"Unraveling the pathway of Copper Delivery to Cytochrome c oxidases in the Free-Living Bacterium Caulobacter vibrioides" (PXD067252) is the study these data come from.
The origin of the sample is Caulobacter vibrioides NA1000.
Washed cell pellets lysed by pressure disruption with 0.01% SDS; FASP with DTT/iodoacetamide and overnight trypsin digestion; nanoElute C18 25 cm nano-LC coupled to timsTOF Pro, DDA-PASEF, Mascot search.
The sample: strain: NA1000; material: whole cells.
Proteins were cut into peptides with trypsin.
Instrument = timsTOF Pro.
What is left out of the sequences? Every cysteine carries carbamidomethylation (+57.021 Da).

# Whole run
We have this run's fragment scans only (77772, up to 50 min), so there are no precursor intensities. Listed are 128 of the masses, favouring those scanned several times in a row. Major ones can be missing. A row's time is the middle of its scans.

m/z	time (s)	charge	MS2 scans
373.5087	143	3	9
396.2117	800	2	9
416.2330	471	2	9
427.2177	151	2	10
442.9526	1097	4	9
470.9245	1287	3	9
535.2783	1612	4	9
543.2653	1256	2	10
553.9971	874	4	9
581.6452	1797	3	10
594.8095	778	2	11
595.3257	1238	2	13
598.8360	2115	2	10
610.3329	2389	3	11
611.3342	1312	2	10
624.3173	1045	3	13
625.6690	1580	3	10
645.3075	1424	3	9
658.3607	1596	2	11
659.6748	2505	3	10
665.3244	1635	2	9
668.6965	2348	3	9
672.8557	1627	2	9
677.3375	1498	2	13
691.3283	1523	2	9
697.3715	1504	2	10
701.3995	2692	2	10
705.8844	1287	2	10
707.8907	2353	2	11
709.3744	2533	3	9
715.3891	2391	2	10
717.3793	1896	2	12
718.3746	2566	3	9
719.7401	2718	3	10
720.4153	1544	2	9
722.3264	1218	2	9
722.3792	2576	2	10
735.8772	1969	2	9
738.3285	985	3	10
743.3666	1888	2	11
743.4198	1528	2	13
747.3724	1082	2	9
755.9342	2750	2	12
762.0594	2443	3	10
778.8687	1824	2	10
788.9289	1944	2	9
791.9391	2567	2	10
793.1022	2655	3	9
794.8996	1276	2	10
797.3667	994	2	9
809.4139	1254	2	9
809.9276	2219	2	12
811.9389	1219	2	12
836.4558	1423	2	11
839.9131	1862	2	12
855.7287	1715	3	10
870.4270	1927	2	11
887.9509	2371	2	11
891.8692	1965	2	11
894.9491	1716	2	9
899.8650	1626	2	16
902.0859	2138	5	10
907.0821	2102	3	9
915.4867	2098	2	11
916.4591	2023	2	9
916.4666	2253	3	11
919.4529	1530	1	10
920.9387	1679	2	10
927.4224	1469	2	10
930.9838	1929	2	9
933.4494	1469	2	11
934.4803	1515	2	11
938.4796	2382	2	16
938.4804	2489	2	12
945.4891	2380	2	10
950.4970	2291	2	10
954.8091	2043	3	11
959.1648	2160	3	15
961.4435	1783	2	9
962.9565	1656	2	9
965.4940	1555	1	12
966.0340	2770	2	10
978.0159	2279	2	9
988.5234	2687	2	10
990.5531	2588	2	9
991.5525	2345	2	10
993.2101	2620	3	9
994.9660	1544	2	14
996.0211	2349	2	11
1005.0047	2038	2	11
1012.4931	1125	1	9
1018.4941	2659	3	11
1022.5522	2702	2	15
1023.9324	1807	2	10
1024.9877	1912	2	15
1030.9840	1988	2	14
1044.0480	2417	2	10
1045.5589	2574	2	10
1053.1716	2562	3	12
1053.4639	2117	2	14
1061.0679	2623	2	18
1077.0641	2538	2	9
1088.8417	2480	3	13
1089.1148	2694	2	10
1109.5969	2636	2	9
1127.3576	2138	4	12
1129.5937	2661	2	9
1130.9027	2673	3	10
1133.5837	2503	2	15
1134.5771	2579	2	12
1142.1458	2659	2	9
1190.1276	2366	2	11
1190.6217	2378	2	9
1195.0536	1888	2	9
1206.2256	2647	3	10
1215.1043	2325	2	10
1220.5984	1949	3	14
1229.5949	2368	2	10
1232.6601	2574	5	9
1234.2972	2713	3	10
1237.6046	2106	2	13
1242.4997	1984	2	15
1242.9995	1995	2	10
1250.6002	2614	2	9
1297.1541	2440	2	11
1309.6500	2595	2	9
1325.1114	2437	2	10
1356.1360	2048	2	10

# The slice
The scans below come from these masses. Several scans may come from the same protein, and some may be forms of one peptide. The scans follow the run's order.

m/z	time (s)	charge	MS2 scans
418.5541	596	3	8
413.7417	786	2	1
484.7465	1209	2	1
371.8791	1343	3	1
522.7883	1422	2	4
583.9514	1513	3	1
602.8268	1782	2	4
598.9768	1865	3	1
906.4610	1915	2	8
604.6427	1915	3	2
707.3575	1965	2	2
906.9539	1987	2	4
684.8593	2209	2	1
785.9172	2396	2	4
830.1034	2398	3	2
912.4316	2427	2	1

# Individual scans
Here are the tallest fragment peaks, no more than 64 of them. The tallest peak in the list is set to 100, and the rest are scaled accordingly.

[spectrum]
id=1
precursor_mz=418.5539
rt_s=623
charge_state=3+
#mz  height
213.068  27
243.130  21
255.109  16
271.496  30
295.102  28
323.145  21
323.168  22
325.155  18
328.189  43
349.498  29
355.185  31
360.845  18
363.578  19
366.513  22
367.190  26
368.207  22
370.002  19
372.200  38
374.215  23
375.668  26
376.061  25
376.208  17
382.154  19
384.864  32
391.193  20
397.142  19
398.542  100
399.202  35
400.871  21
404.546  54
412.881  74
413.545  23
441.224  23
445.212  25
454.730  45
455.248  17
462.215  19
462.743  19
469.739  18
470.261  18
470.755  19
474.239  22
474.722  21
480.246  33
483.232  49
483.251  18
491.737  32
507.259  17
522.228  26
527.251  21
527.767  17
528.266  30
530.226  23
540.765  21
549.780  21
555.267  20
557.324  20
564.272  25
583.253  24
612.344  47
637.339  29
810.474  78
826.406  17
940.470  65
Fragment matches: 557.324 = y4+; 810.474 = y6+; 491.737 = b8++; 637.339 = y5-NH3+; 454.730 = y7-NH3++; 483.251 = y8-NH3++; 255.109 = b2-NH3+; 583.253 = b5-NH3+; 483.232 = b8-NH3++; 412.881 = prec-NH3+++
First choice: DRGDRPERPR, 90%

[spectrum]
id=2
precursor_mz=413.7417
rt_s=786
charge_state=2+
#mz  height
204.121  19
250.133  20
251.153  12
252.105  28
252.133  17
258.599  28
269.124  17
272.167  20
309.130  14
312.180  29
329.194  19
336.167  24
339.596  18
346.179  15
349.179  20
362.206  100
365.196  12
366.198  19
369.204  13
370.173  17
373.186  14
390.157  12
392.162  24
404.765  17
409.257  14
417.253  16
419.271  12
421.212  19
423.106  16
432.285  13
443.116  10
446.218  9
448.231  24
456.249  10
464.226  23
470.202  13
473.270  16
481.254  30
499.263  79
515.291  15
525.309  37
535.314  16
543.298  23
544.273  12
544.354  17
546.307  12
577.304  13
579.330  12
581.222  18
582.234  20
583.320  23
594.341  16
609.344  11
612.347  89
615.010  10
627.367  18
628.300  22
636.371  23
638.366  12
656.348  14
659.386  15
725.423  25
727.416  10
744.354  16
Fragment matches: 362.206 = y3+; 499.263 = y4+; 250.133 = y4++; 612.347 = y5+; 725.423 = y6+; 579.330 = b5+; 481.254 = y4-H2O+; 594.341 = y5-H2O+; 365.196 = int. LHN
First choice: TLLHNTK, 98%

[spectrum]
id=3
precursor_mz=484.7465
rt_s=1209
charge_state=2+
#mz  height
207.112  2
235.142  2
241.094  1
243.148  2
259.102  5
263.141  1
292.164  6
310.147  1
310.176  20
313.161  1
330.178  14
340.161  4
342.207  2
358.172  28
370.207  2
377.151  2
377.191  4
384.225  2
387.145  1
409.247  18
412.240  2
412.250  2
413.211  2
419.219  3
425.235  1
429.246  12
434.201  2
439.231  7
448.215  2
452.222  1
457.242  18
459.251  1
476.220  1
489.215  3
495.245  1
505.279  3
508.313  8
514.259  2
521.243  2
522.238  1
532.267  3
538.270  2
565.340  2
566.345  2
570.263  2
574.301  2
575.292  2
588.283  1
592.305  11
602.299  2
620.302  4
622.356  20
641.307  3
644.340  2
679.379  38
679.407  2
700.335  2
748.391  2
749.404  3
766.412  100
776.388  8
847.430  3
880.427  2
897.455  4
Fragment matches: 310.176 = y2+; 409.247 = y3+; 508.313 = y4+; 565.340 = y5+; 622.356 = y6+; 679.379 = y7+; 766.412 = y8+; 897.455 = y9+; 748.391 = y8-H2O+; 880.427 = y9-NH3+; 641.307 = b8-H2O+; 263.141 = int. VY
First choice: AMSGGGVVYK, 99%

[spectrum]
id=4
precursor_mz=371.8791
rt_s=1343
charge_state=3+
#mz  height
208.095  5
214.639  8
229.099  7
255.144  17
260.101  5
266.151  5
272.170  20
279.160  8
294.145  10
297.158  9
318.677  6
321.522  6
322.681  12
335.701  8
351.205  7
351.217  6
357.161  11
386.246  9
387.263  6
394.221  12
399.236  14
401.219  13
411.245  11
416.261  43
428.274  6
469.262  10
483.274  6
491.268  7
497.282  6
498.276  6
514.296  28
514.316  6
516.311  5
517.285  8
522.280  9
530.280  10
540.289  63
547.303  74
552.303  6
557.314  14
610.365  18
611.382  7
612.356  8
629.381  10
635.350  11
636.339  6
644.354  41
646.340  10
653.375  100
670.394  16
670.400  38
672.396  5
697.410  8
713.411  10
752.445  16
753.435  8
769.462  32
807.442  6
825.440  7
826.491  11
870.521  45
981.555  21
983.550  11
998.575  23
Fragment matches: 272.170 = y2+; 401.219 = y3+; 514.296 = y4+; 670.400 = y5+; 335.701 = y5++; 713.411 = b6+; 255.144 = y2-NH3+; 653.375 = y5-NH3+; 491.268 = b8-NH3++; 399.236 = int. ERL
First choice: RASERLERP, 25% / none of these, 75%

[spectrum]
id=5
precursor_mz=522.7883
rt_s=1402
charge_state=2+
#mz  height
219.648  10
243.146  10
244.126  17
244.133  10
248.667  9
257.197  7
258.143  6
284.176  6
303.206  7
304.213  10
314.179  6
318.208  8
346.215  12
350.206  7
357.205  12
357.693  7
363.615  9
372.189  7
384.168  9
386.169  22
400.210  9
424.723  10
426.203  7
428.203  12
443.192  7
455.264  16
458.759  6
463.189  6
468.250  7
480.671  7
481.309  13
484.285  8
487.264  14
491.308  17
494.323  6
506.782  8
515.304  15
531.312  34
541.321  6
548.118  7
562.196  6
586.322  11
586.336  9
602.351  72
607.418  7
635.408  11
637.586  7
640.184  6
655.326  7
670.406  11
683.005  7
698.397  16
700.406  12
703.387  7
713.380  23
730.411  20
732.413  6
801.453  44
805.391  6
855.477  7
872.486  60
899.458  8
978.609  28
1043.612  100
Fragment matches: 303.206 = y3+; 531.312 = y5+; 602.351 = y6+; 730.411 = y7+; 801.453 = y8+; 872.486 = y9+; 244.126 = b3+; 713.380 = y7-NH3+; 426.203 = b5-NH3+
First choice: TAAAQALDGVK, 99%

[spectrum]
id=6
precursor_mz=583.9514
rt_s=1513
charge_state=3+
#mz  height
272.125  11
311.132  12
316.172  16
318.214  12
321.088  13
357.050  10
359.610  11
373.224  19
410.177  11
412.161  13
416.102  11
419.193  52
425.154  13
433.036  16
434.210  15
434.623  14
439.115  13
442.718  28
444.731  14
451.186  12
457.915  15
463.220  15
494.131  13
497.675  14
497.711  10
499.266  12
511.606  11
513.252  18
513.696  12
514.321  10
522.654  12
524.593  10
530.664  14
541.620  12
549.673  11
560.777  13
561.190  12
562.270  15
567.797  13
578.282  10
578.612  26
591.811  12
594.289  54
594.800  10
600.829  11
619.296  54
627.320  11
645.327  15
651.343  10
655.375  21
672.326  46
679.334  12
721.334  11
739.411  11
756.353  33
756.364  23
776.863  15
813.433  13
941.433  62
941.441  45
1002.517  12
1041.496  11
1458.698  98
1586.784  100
Fragment matches: 562.270 = y4+; 619.296 = y5+; 756.353 = y6+; 442.718 = y7++; 941.433 = y8+; 594.289 = y10++; 672.326 = y12++; 1458.698 = y13+; 1586.784 = y14+; 594.800 = b11++; 721.334 = y13-NH3++; 578.282 = prec-NH3+++; 272.125 = int. DGV; 410.177 = int. QHGS; 419.193 = int. DGVF
First choice: YKDGVFVGQHGSWNR, 99%

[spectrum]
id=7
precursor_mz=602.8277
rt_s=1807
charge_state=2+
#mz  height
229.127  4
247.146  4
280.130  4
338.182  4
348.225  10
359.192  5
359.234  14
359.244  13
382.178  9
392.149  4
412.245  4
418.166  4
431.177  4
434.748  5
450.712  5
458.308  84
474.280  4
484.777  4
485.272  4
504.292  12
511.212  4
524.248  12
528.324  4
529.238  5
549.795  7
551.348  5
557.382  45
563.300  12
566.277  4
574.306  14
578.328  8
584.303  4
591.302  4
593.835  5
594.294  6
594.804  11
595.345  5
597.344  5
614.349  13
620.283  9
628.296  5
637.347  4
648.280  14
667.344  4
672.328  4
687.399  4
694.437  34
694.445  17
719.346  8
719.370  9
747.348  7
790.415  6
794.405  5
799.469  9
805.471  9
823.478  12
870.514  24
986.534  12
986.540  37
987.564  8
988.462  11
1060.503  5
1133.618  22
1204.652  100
Fragment matches: 359.244 = y3+; 458.308 = y4+; 557.382 = y5+; 694.437 = y6+; 823.478 = y7+; 412.245 = y7++; 986.540 = y8+; 1133.618 = y9+; 382.178 = b3+; 511.212 = b4+; 648.280 = b5+; 747.348 = b6+; 229.127 = y2-NH3+; 805.471 = y7-H2O+; 484.777 = y8-H2O++; 620.283 = a5+; 1204.652 = prec+; 529.238 = int. YEHV
First choice: AFYEHVVIAR, 99%

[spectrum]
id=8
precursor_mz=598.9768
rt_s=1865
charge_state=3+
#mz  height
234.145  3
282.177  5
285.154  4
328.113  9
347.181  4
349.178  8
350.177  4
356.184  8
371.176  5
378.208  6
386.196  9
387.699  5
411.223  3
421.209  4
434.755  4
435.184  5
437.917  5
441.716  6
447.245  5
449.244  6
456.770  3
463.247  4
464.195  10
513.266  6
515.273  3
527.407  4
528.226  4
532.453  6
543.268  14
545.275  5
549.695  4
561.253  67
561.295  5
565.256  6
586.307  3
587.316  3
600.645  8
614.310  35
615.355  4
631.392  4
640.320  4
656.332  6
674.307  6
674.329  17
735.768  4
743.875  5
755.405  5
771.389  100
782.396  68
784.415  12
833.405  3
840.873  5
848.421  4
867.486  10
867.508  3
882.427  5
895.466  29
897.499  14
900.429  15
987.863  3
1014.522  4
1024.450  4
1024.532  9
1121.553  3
Fragment matches: 234.145 = y2+; 349.178 = y3+; 464.195 = y4+; 561.253 = y5+; 674.329 = y6+; 771.389 = y7+; 386.196 = y7++; 900.429 = y8+; 543.268 = b5+; 614.310 = b6+; 356.184 = b7++; 782.396 = b8+; 895.466 = b9+; 1024.532 = b10+; 561.295 = b11++; 656.332 = y6-H2O+; 882.427 = y8-H2O+; 441.716 = y8-H2O++; 347.181 = b7-H2O++; 515.273 = a5+; 867.486 = a9+; 328.113 = int. PDD; 371.176 = int. MAPA; 411.223 = int. PAIE
First choice: RPGTMAPAIEPLPDDSK, 99%

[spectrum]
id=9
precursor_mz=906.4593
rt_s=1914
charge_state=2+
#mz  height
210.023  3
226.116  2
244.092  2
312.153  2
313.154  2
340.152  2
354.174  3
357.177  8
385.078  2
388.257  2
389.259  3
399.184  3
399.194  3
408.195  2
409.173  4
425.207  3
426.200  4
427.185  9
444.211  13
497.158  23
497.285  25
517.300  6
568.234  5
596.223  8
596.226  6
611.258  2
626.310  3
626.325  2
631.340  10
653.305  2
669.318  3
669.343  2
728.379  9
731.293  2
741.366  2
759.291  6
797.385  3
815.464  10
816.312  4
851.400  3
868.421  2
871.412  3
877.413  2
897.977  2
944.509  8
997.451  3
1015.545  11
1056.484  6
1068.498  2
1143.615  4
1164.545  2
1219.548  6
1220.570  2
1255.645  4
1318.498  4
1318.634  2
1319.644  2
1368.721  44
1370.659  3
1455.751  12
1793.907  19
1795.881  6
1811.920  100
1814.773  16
Fragment matches: 388.257 = y3+; 517.300 = y4+; 631.340 = y5+; 815.464 = y7+; 944.509 = y8+; 1015.545 = y9+; 1143.615 = y10+; 1368.721 = y12+; 1455.751 = y13+; 728.379 = y13++; 244.092 = b2+; 357.177 = b3+; 444.211 = b4+; 669.318 = b6+; 797.385 = b7+; 868.421 = b8+; 997.451 = b9+; 1068.498 = b10+; 340.152 = b3-NH3+; 426.200 = b4-H2O+; 427.185 = b4-NH3+; 851.400 = b8-NH3+; 1164.545 = b11-NH3+; 1811.920 = prec+; 313.154 = int. SPQ
First choice: QDISPQQAEALNEQLK, 99%

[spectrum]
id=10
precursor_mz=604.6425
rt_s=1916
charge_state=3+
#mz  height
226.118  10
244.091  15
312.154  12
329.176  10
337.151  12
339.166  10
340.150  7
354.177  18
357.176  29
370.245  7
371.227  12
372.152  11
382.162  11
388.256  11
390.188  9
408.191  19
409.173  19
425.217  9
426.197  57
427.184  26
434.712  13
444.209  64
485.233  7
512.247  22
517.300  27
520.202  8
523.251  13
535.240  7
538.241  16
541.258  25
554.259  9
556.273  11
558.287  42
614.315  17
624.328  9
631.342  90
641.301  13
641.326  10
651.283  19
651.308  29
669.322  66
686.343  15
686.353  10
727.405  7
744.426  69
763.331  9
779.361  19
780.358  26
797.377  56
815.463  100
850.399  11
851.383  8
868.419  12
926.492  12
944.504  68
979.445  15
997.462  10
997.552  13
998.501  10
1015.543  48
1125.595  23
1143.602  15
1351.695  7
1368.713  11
Same neutral mass as scan 9, in a different charge state and at about the same time. The peaks in common include that scan's y3+, y4+, y5+, y7+, y8+, y9+, y10+ and y12+.
Fragment matches: 388.256 = y3+; 517.300 = y4+; 631.342 = y5+; 744.426 = y6+; 815.463 = y7+; 944.504 = y8+; 1015.543 = y9+; 1143.602 = y10+; 1368.713 = y12+; 244.091 = b2+; 357.176 = b3+; 444.209 = b4+; 541.258 = b5+; 669.322 = b6+; 797.377 = b7+; 868.419 = b8+; 997.462 = b9+; 370.245 = y3-H2O+; 371.227 = y3-NH3+; 614.315 = y5-NH3+; 727.405 = y6-NH3+; 926.492 = y8-H2O+; 1125.595 = y10-H2O+; 1351.695 = y12-NH3+; 339.166 = b3-H2O+; 340.150 = b3-NH3+; 426.197 = b4-H2O+; 427.184 = b4-NH3+; 523.251 = b5-H2O+; 651.308 = b6-H2O+; 779.361 = b7-H2O+; 780.358 = b7-NH3+; 850.399 = b8-H2O+; 851.383 = b8-NH3+; 979.445 = b9-H2O+; 641.326 = a6+; 226.118 = int. PQ; 354.177 = int. PQQ; 372.152 = int. NEQ; 425.217 = int. PQQA; 485.233 = int. LNEQ; 554.259 = int. PQQAE
First choice: QDISPQQAEALNEQLK, 99%

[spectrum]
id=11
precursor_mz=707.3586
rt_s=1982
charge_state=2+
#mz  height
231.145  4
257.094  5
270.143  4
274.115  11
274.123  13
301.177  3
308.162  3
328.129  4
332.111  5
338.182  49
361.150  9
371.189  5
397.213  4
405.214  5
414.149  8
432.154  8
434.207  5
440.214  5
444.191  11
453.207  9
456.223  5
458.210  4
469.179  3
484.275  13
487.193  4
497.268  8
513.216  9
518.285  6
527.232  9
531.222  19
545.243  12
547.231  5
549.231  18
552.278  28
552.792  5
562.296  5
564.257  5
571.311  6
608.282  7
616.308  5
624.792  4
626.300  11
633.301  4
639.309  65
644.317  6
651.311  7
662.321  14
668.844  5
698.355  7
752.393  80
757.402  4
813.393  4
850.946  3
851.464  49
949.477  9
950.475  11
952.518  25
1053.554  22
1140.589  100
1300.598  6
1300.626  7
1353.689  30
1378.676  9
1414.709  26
Fragment matches: 338.182 = y2+; 453.207 = y3+; 552.278 = y4+; 639.309 = y5+; 752.393 = y6+; 851.464 = y7+; 952.518 = y8+; 1053.554 = y9+; 1140.589 = y10+; 1300.626 = y11+; 274.123 = b2+; 361.150 = b3+; 662.321 = b6+; 518.285 = y9-H2O++; 562.296 = y10-NH3++; 444.191 = b4-H2O+; 545.243 = b5-H2O+; 644.317 = b6-H2O+; 757.402 = b7-H2O+; 698.355 = prec-H2O++
First choice: ICSTTVISVDYR, 99%

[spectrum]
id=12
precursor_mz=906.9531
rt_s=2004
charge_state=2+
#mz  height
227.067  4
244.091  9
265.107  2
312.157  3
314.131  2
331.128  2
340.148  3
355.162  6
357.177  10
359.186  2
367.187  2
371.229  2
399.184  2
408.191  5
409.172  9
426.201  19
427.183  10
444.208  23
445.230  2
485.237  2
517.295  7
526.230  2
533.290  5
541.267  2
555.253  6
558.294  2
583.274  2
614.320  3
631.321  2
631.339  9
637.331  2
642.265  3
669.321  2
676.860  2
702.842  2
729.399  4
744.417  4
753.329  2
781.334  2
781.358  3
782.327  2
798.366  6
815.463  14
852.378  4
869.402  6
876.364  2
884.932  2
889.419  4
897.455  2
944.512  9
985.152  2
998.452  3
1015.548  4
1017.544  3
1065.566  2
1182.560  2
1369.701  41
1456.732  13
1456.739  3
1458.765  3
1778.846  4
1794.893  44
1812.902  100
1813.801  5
Against scan 10, the neutral mass is about 0.99 Da heavier. Shared peaks include that scan's b5+, b6+, y4+, y5+, y6+, y7+, y8+ and y9+. Shifted by that mass: that scan's b7+ to 798.366, b8+ to 869.402, b9+ to 998.452, y12+ to 1369.701.
Fragment matches: 517.295 = y4+; 631.339 = y5+; 744.417 = y6+; 815.463 = y7+; 944.512 = y8+; 1015.548 = y9+; 1369.701 = y12+; 1456.732 = y13+; 244.091 = b2+; 357.177 = b3+; 444.208 = b4+; 541.267 = b5+; 669.321 = b6+; 798.366 = b7+; 869.402 = b8+; 998.452 = b9+; 1182.560 = b11+; 371.229 = y3-NH3+; 614.320 = y5-NH3+; 227.067 = b2-NH3+; 340.148 = b3-NH3+; 426.201 = b4-H2O+; 427.183 = b4-NH3+; 781.334 = b7-NH3+; 852.378 = b8-NH3+; 1812.902 = prec+; 355.162 = int. PQQ[Deamidated]; 485.237 = int. LNEQ
First choice: QDISPQQ[Deamidated]AEALNEQLK, 90% / QDISPQ[Deamidated]QAEALNEQLK, 10%

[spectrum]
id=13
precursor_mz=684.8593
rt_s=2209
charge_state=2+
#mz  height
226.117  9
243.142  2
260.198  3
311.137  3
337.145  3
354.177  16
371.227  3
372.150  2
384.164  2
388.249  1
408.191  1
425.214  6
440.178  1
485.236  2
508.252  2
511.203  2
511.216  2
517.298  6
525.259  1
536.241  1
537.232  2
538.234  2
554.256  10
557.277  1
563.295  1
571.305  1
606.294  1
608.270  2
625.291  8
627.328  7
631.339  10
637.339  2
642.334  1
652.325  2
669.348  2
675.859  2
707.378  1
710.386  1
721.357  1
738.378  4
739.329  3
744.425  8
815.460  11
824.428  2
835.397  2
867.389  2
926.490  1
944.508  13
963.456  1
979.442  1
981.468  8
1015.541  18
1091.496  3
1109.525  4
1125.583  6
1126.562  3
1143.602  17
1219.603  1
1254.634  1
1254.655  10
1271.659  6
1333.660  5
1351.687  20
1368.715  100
Relative to scan 9, the neutral mass is about 443.20 Da lighter. Shared peaks include scan 9's y3+, y4+, y5+, y7+, y8+, y9+ and y10+. Moved by the same mass: scan 9's b6+ to 226.117 (b2+ here), b7+ to 354.177 (b3+ here), b8+ to 425.214 (b4+ here), b9+ to 554.256 (b5+ here), b10+ to 625.291 (b6+ here).
Fragment matches: 260.198 = y2+; 388.249 = y3+; 517.298 = y4+; 631.339 = y5+; 744.425 = y6+; 815.460 = y7+; 944.508 = y8+; 1015.541 = y9+; 1143.602 = y10+; 1271.659 = y11+; 226.117 = b2+; 354.177 = b3+; 425.214 = b4+; 554.256 = b5+; 625.291 = b6+; 738.378 = b7+; 981.468 = b9+; 1109.525 = b10+; 371.227 = y3-NH3+; 926.490 = y8-H2O+; 1125.583 = y10-H2O+; 1126.562 = y10-NH3+; 563.295 = y10-H2O++; 1254.634 = y11-NH3+; 627.328 = y11-H2O++; 337.145 = b3-NH3+; 408.191 = b4-NH3+; 536.241 = b5-H2O+; 537.232 = b5-NH3+; 608.270 = b6-NH3+; 721.357 = b7-NH3+; 835.397 = b8-NH3+; 963.456 = b9-H2O+; 1091.496 = b10-H2O+; 710.386 = a7+; 675.859 = prec-H2O++; 1368.715 = prec+; 372.150 = int. NEQ; 485.236 = int. LNEQ
First choice: PQQAEALNEQLK, 99%

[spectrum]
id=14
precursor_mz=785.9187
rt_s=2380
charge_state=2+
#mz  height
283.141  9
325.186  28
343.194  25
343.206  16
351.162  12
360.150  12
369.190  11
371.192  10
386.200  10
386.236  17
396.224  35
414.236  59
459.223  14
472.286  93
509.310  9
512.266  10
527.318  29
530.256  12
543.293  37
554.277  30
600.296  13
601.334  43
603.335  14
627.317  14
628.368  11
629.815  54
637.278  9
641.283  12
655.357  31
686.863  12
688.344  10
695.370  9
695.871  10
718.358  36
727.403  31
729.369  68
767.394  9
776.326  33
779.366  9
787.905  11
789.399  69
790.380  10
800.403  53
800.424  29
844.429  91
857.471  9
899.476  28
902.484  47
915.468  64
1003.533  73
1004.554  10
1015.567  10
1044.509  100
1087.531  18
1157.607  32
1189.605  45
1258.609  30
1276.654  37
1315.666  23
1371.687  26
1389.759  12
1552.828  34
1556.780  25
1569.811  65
Fragment matches: 472.286 = y4+; 601.334 = y5+; 844.429 = y7+; 915.468 = y8+; 1044.509 = y9+; 1157.607 = y10+; 1315.666 = y12+; 343.194 = b4+; 414.236 = b5+; 527.318 = b6+; 727.403 = b8+; 325.186 = b4-H2O+; 396.224 = b5-H2O+; 509.310 = b6-H2O+; 371.192 = int. IEAG
First choice: AIASAIEAGWEPLSR, 99%

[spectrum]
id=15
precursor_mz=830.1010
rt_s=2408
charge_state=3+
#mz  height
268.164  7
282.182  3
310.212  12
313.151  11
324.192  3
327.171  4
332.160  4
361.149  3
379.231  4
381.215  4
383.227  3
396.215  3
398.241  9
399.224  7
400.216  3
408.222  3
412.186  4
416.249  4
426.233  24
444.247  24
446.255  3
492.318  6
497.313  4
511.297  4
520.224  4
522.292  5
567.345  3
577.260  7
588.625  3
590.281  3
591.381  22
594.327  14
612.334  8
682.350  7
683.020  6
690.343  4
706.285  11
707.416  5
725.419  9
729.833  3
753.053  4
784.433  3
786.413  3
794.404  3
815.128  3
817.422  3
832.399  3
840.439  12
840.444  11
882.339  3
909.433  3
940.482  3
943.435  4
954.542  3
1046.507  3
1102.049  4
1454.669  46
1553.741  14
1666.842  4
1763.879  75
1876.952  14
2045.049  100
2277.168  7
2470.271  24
Fragment matches: 577.260 = y6+; 690.343 = y7+; 1454.669 = y14+; 1553.741 = y15+; 1666.842 = y16+; 1763.879 = y17+; 1876.952 = y18+; 2045.049 = y20+; 1102.049 = y22++; 444.247 = b5+; 612.334 = b7+; 725.419 = b8+; 268.164 = b3-H2O+; 426.233 = b5-H2O+; 594.327 = b7-H2O+; 707.416 = b8-H2O+; 416.249 = a5+; 282.182 = int. PAI; 310.212 = int. PIV; 383.227 = int. TPAI; 492.318 = int. PAIPI
First choice: ITAGTPAIPIVPAACLHDLSNGGDK, 90%

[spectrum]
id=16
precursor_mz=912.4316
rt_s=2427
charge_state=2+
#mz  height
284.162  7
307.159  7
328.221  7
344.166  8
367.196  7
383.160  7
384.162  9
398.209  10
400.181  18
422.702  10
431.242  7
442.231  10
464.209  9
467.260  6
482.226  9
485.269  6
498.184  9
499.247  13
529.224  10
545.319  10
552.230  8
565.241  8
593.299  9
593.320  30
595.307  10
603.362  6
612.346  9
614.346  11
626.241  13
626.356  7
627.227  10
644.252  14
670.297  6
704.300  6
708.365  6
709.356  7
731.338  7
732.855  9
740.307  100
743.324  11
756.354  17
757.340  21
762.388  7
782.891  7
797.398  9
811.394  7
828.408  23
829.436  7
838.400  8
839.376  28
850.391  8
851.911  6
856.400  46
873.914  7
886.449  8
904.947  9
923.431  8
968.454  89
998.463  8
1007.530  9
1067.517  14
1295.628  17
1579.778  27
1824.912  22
Fragment matches: 968.454 = y8+; 1067.517 = y9+; 1295.628 = y11+; 1579.778 = y14+; 529.224 = b5+; 644.252 = b6+; 757.340 = b7+; 856.400 = b8+; 626.241 = b6-H2O+; 627.227 = b6-NH3+; 740.307 = b7-NH3+; 838.400 = b8-H2O+; 839.376 = b8-NH3+; 828.408 = a8+; 400.181 = int. LGND; 442.231 = int. NDLV
First choice: DELGNDLVPDYMTSVR, 90%

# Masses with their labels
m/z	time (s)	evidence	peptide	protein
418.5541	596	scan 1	DRGDRPERPR	rpsF
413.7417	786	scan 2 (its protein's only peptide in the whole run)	TLLHNTK	Aspartate protease (A0A0H3C3W8) (rests on one peptide)
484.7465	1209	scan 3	AMSGGGVVYK	Acetyl esterase (A0A0H3C6L6)
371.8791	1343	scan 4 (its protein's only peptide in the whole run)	RASERLERP (only a guess)	Uncharacterized protein (A0A0H3CAA3), if the peptide is right (rests on one peptide)
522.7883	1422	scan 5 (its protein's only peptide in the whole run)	TAAAQALDGVK	Uncharacterized protein (A0A0H3CF02) (rests on one peptide)
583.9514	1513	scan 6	YKDGVFVGQHGSWNR	L-sorbosone dehydrogenase (A0A0H3C4N5)
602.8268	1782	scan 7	AFYEHVVIAR	rpsF
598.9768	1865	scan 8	RPGTMAPAIEPLPDDSK	L-aminopeptidase/D-esterase dmpA (A0A0H3C8M9)
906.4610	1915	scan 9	QDISPQQAEALNEQLK	rpsF
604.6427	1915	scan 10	QDISPQQAEALNEQLK	rpsF
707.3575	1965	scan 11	ICSTTVISVDYR	Acetyl esterase (A0A0H3C6L6)
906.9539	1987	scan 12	QDISPQQ[Deamidated]AEALNEQLK (site uncertain)	rpsF
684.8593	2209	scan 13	PQQAEALNEQLK	rpsF
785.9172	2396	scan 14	AIASAIEAGWEPLSR	Uncharacterized protein (A0A0H3C4Y4)
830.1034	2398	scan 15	ITAGTPAIPIVPAACLHDLSNGGDK	L-aminopeptidase/D-esterase dmpA (A0A0H3C8M9)
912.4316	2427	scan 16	DELGNDLVPDYMTSVR	L-sorbosone dehydrogenase (A0A0H3C4N5)

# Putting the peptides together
- Scans 1, 7, 9, 10, 12 and 13: 4 peptides of Small ribosomal subunit protein bS6 (rpsF, B8GVN6). These scans cover residues 2-27 and 108-117 of its 126 residues.
- Scans 3 and 11: 2 peptides of Acetyl esterase (CCNA_00810, A0A0H3C6L6). These scans cover residues 56-65 and 171-182 of its 380 residues.
- Scans 6 and 16: 2 peptides of L-sorbosone dehydrogenase (CCNA_00817, A0A0H3C4N5). These scans cover residues 284-299 and 360-374 of its 442 residues.
- Scans 8 and 15: 2 peptides of L-aminopeptidase/D-esterase dmpA (CCNA_02269, A0A0H3C8M9). These scans cover residues 99-123 and 214-230 of its 330 residues.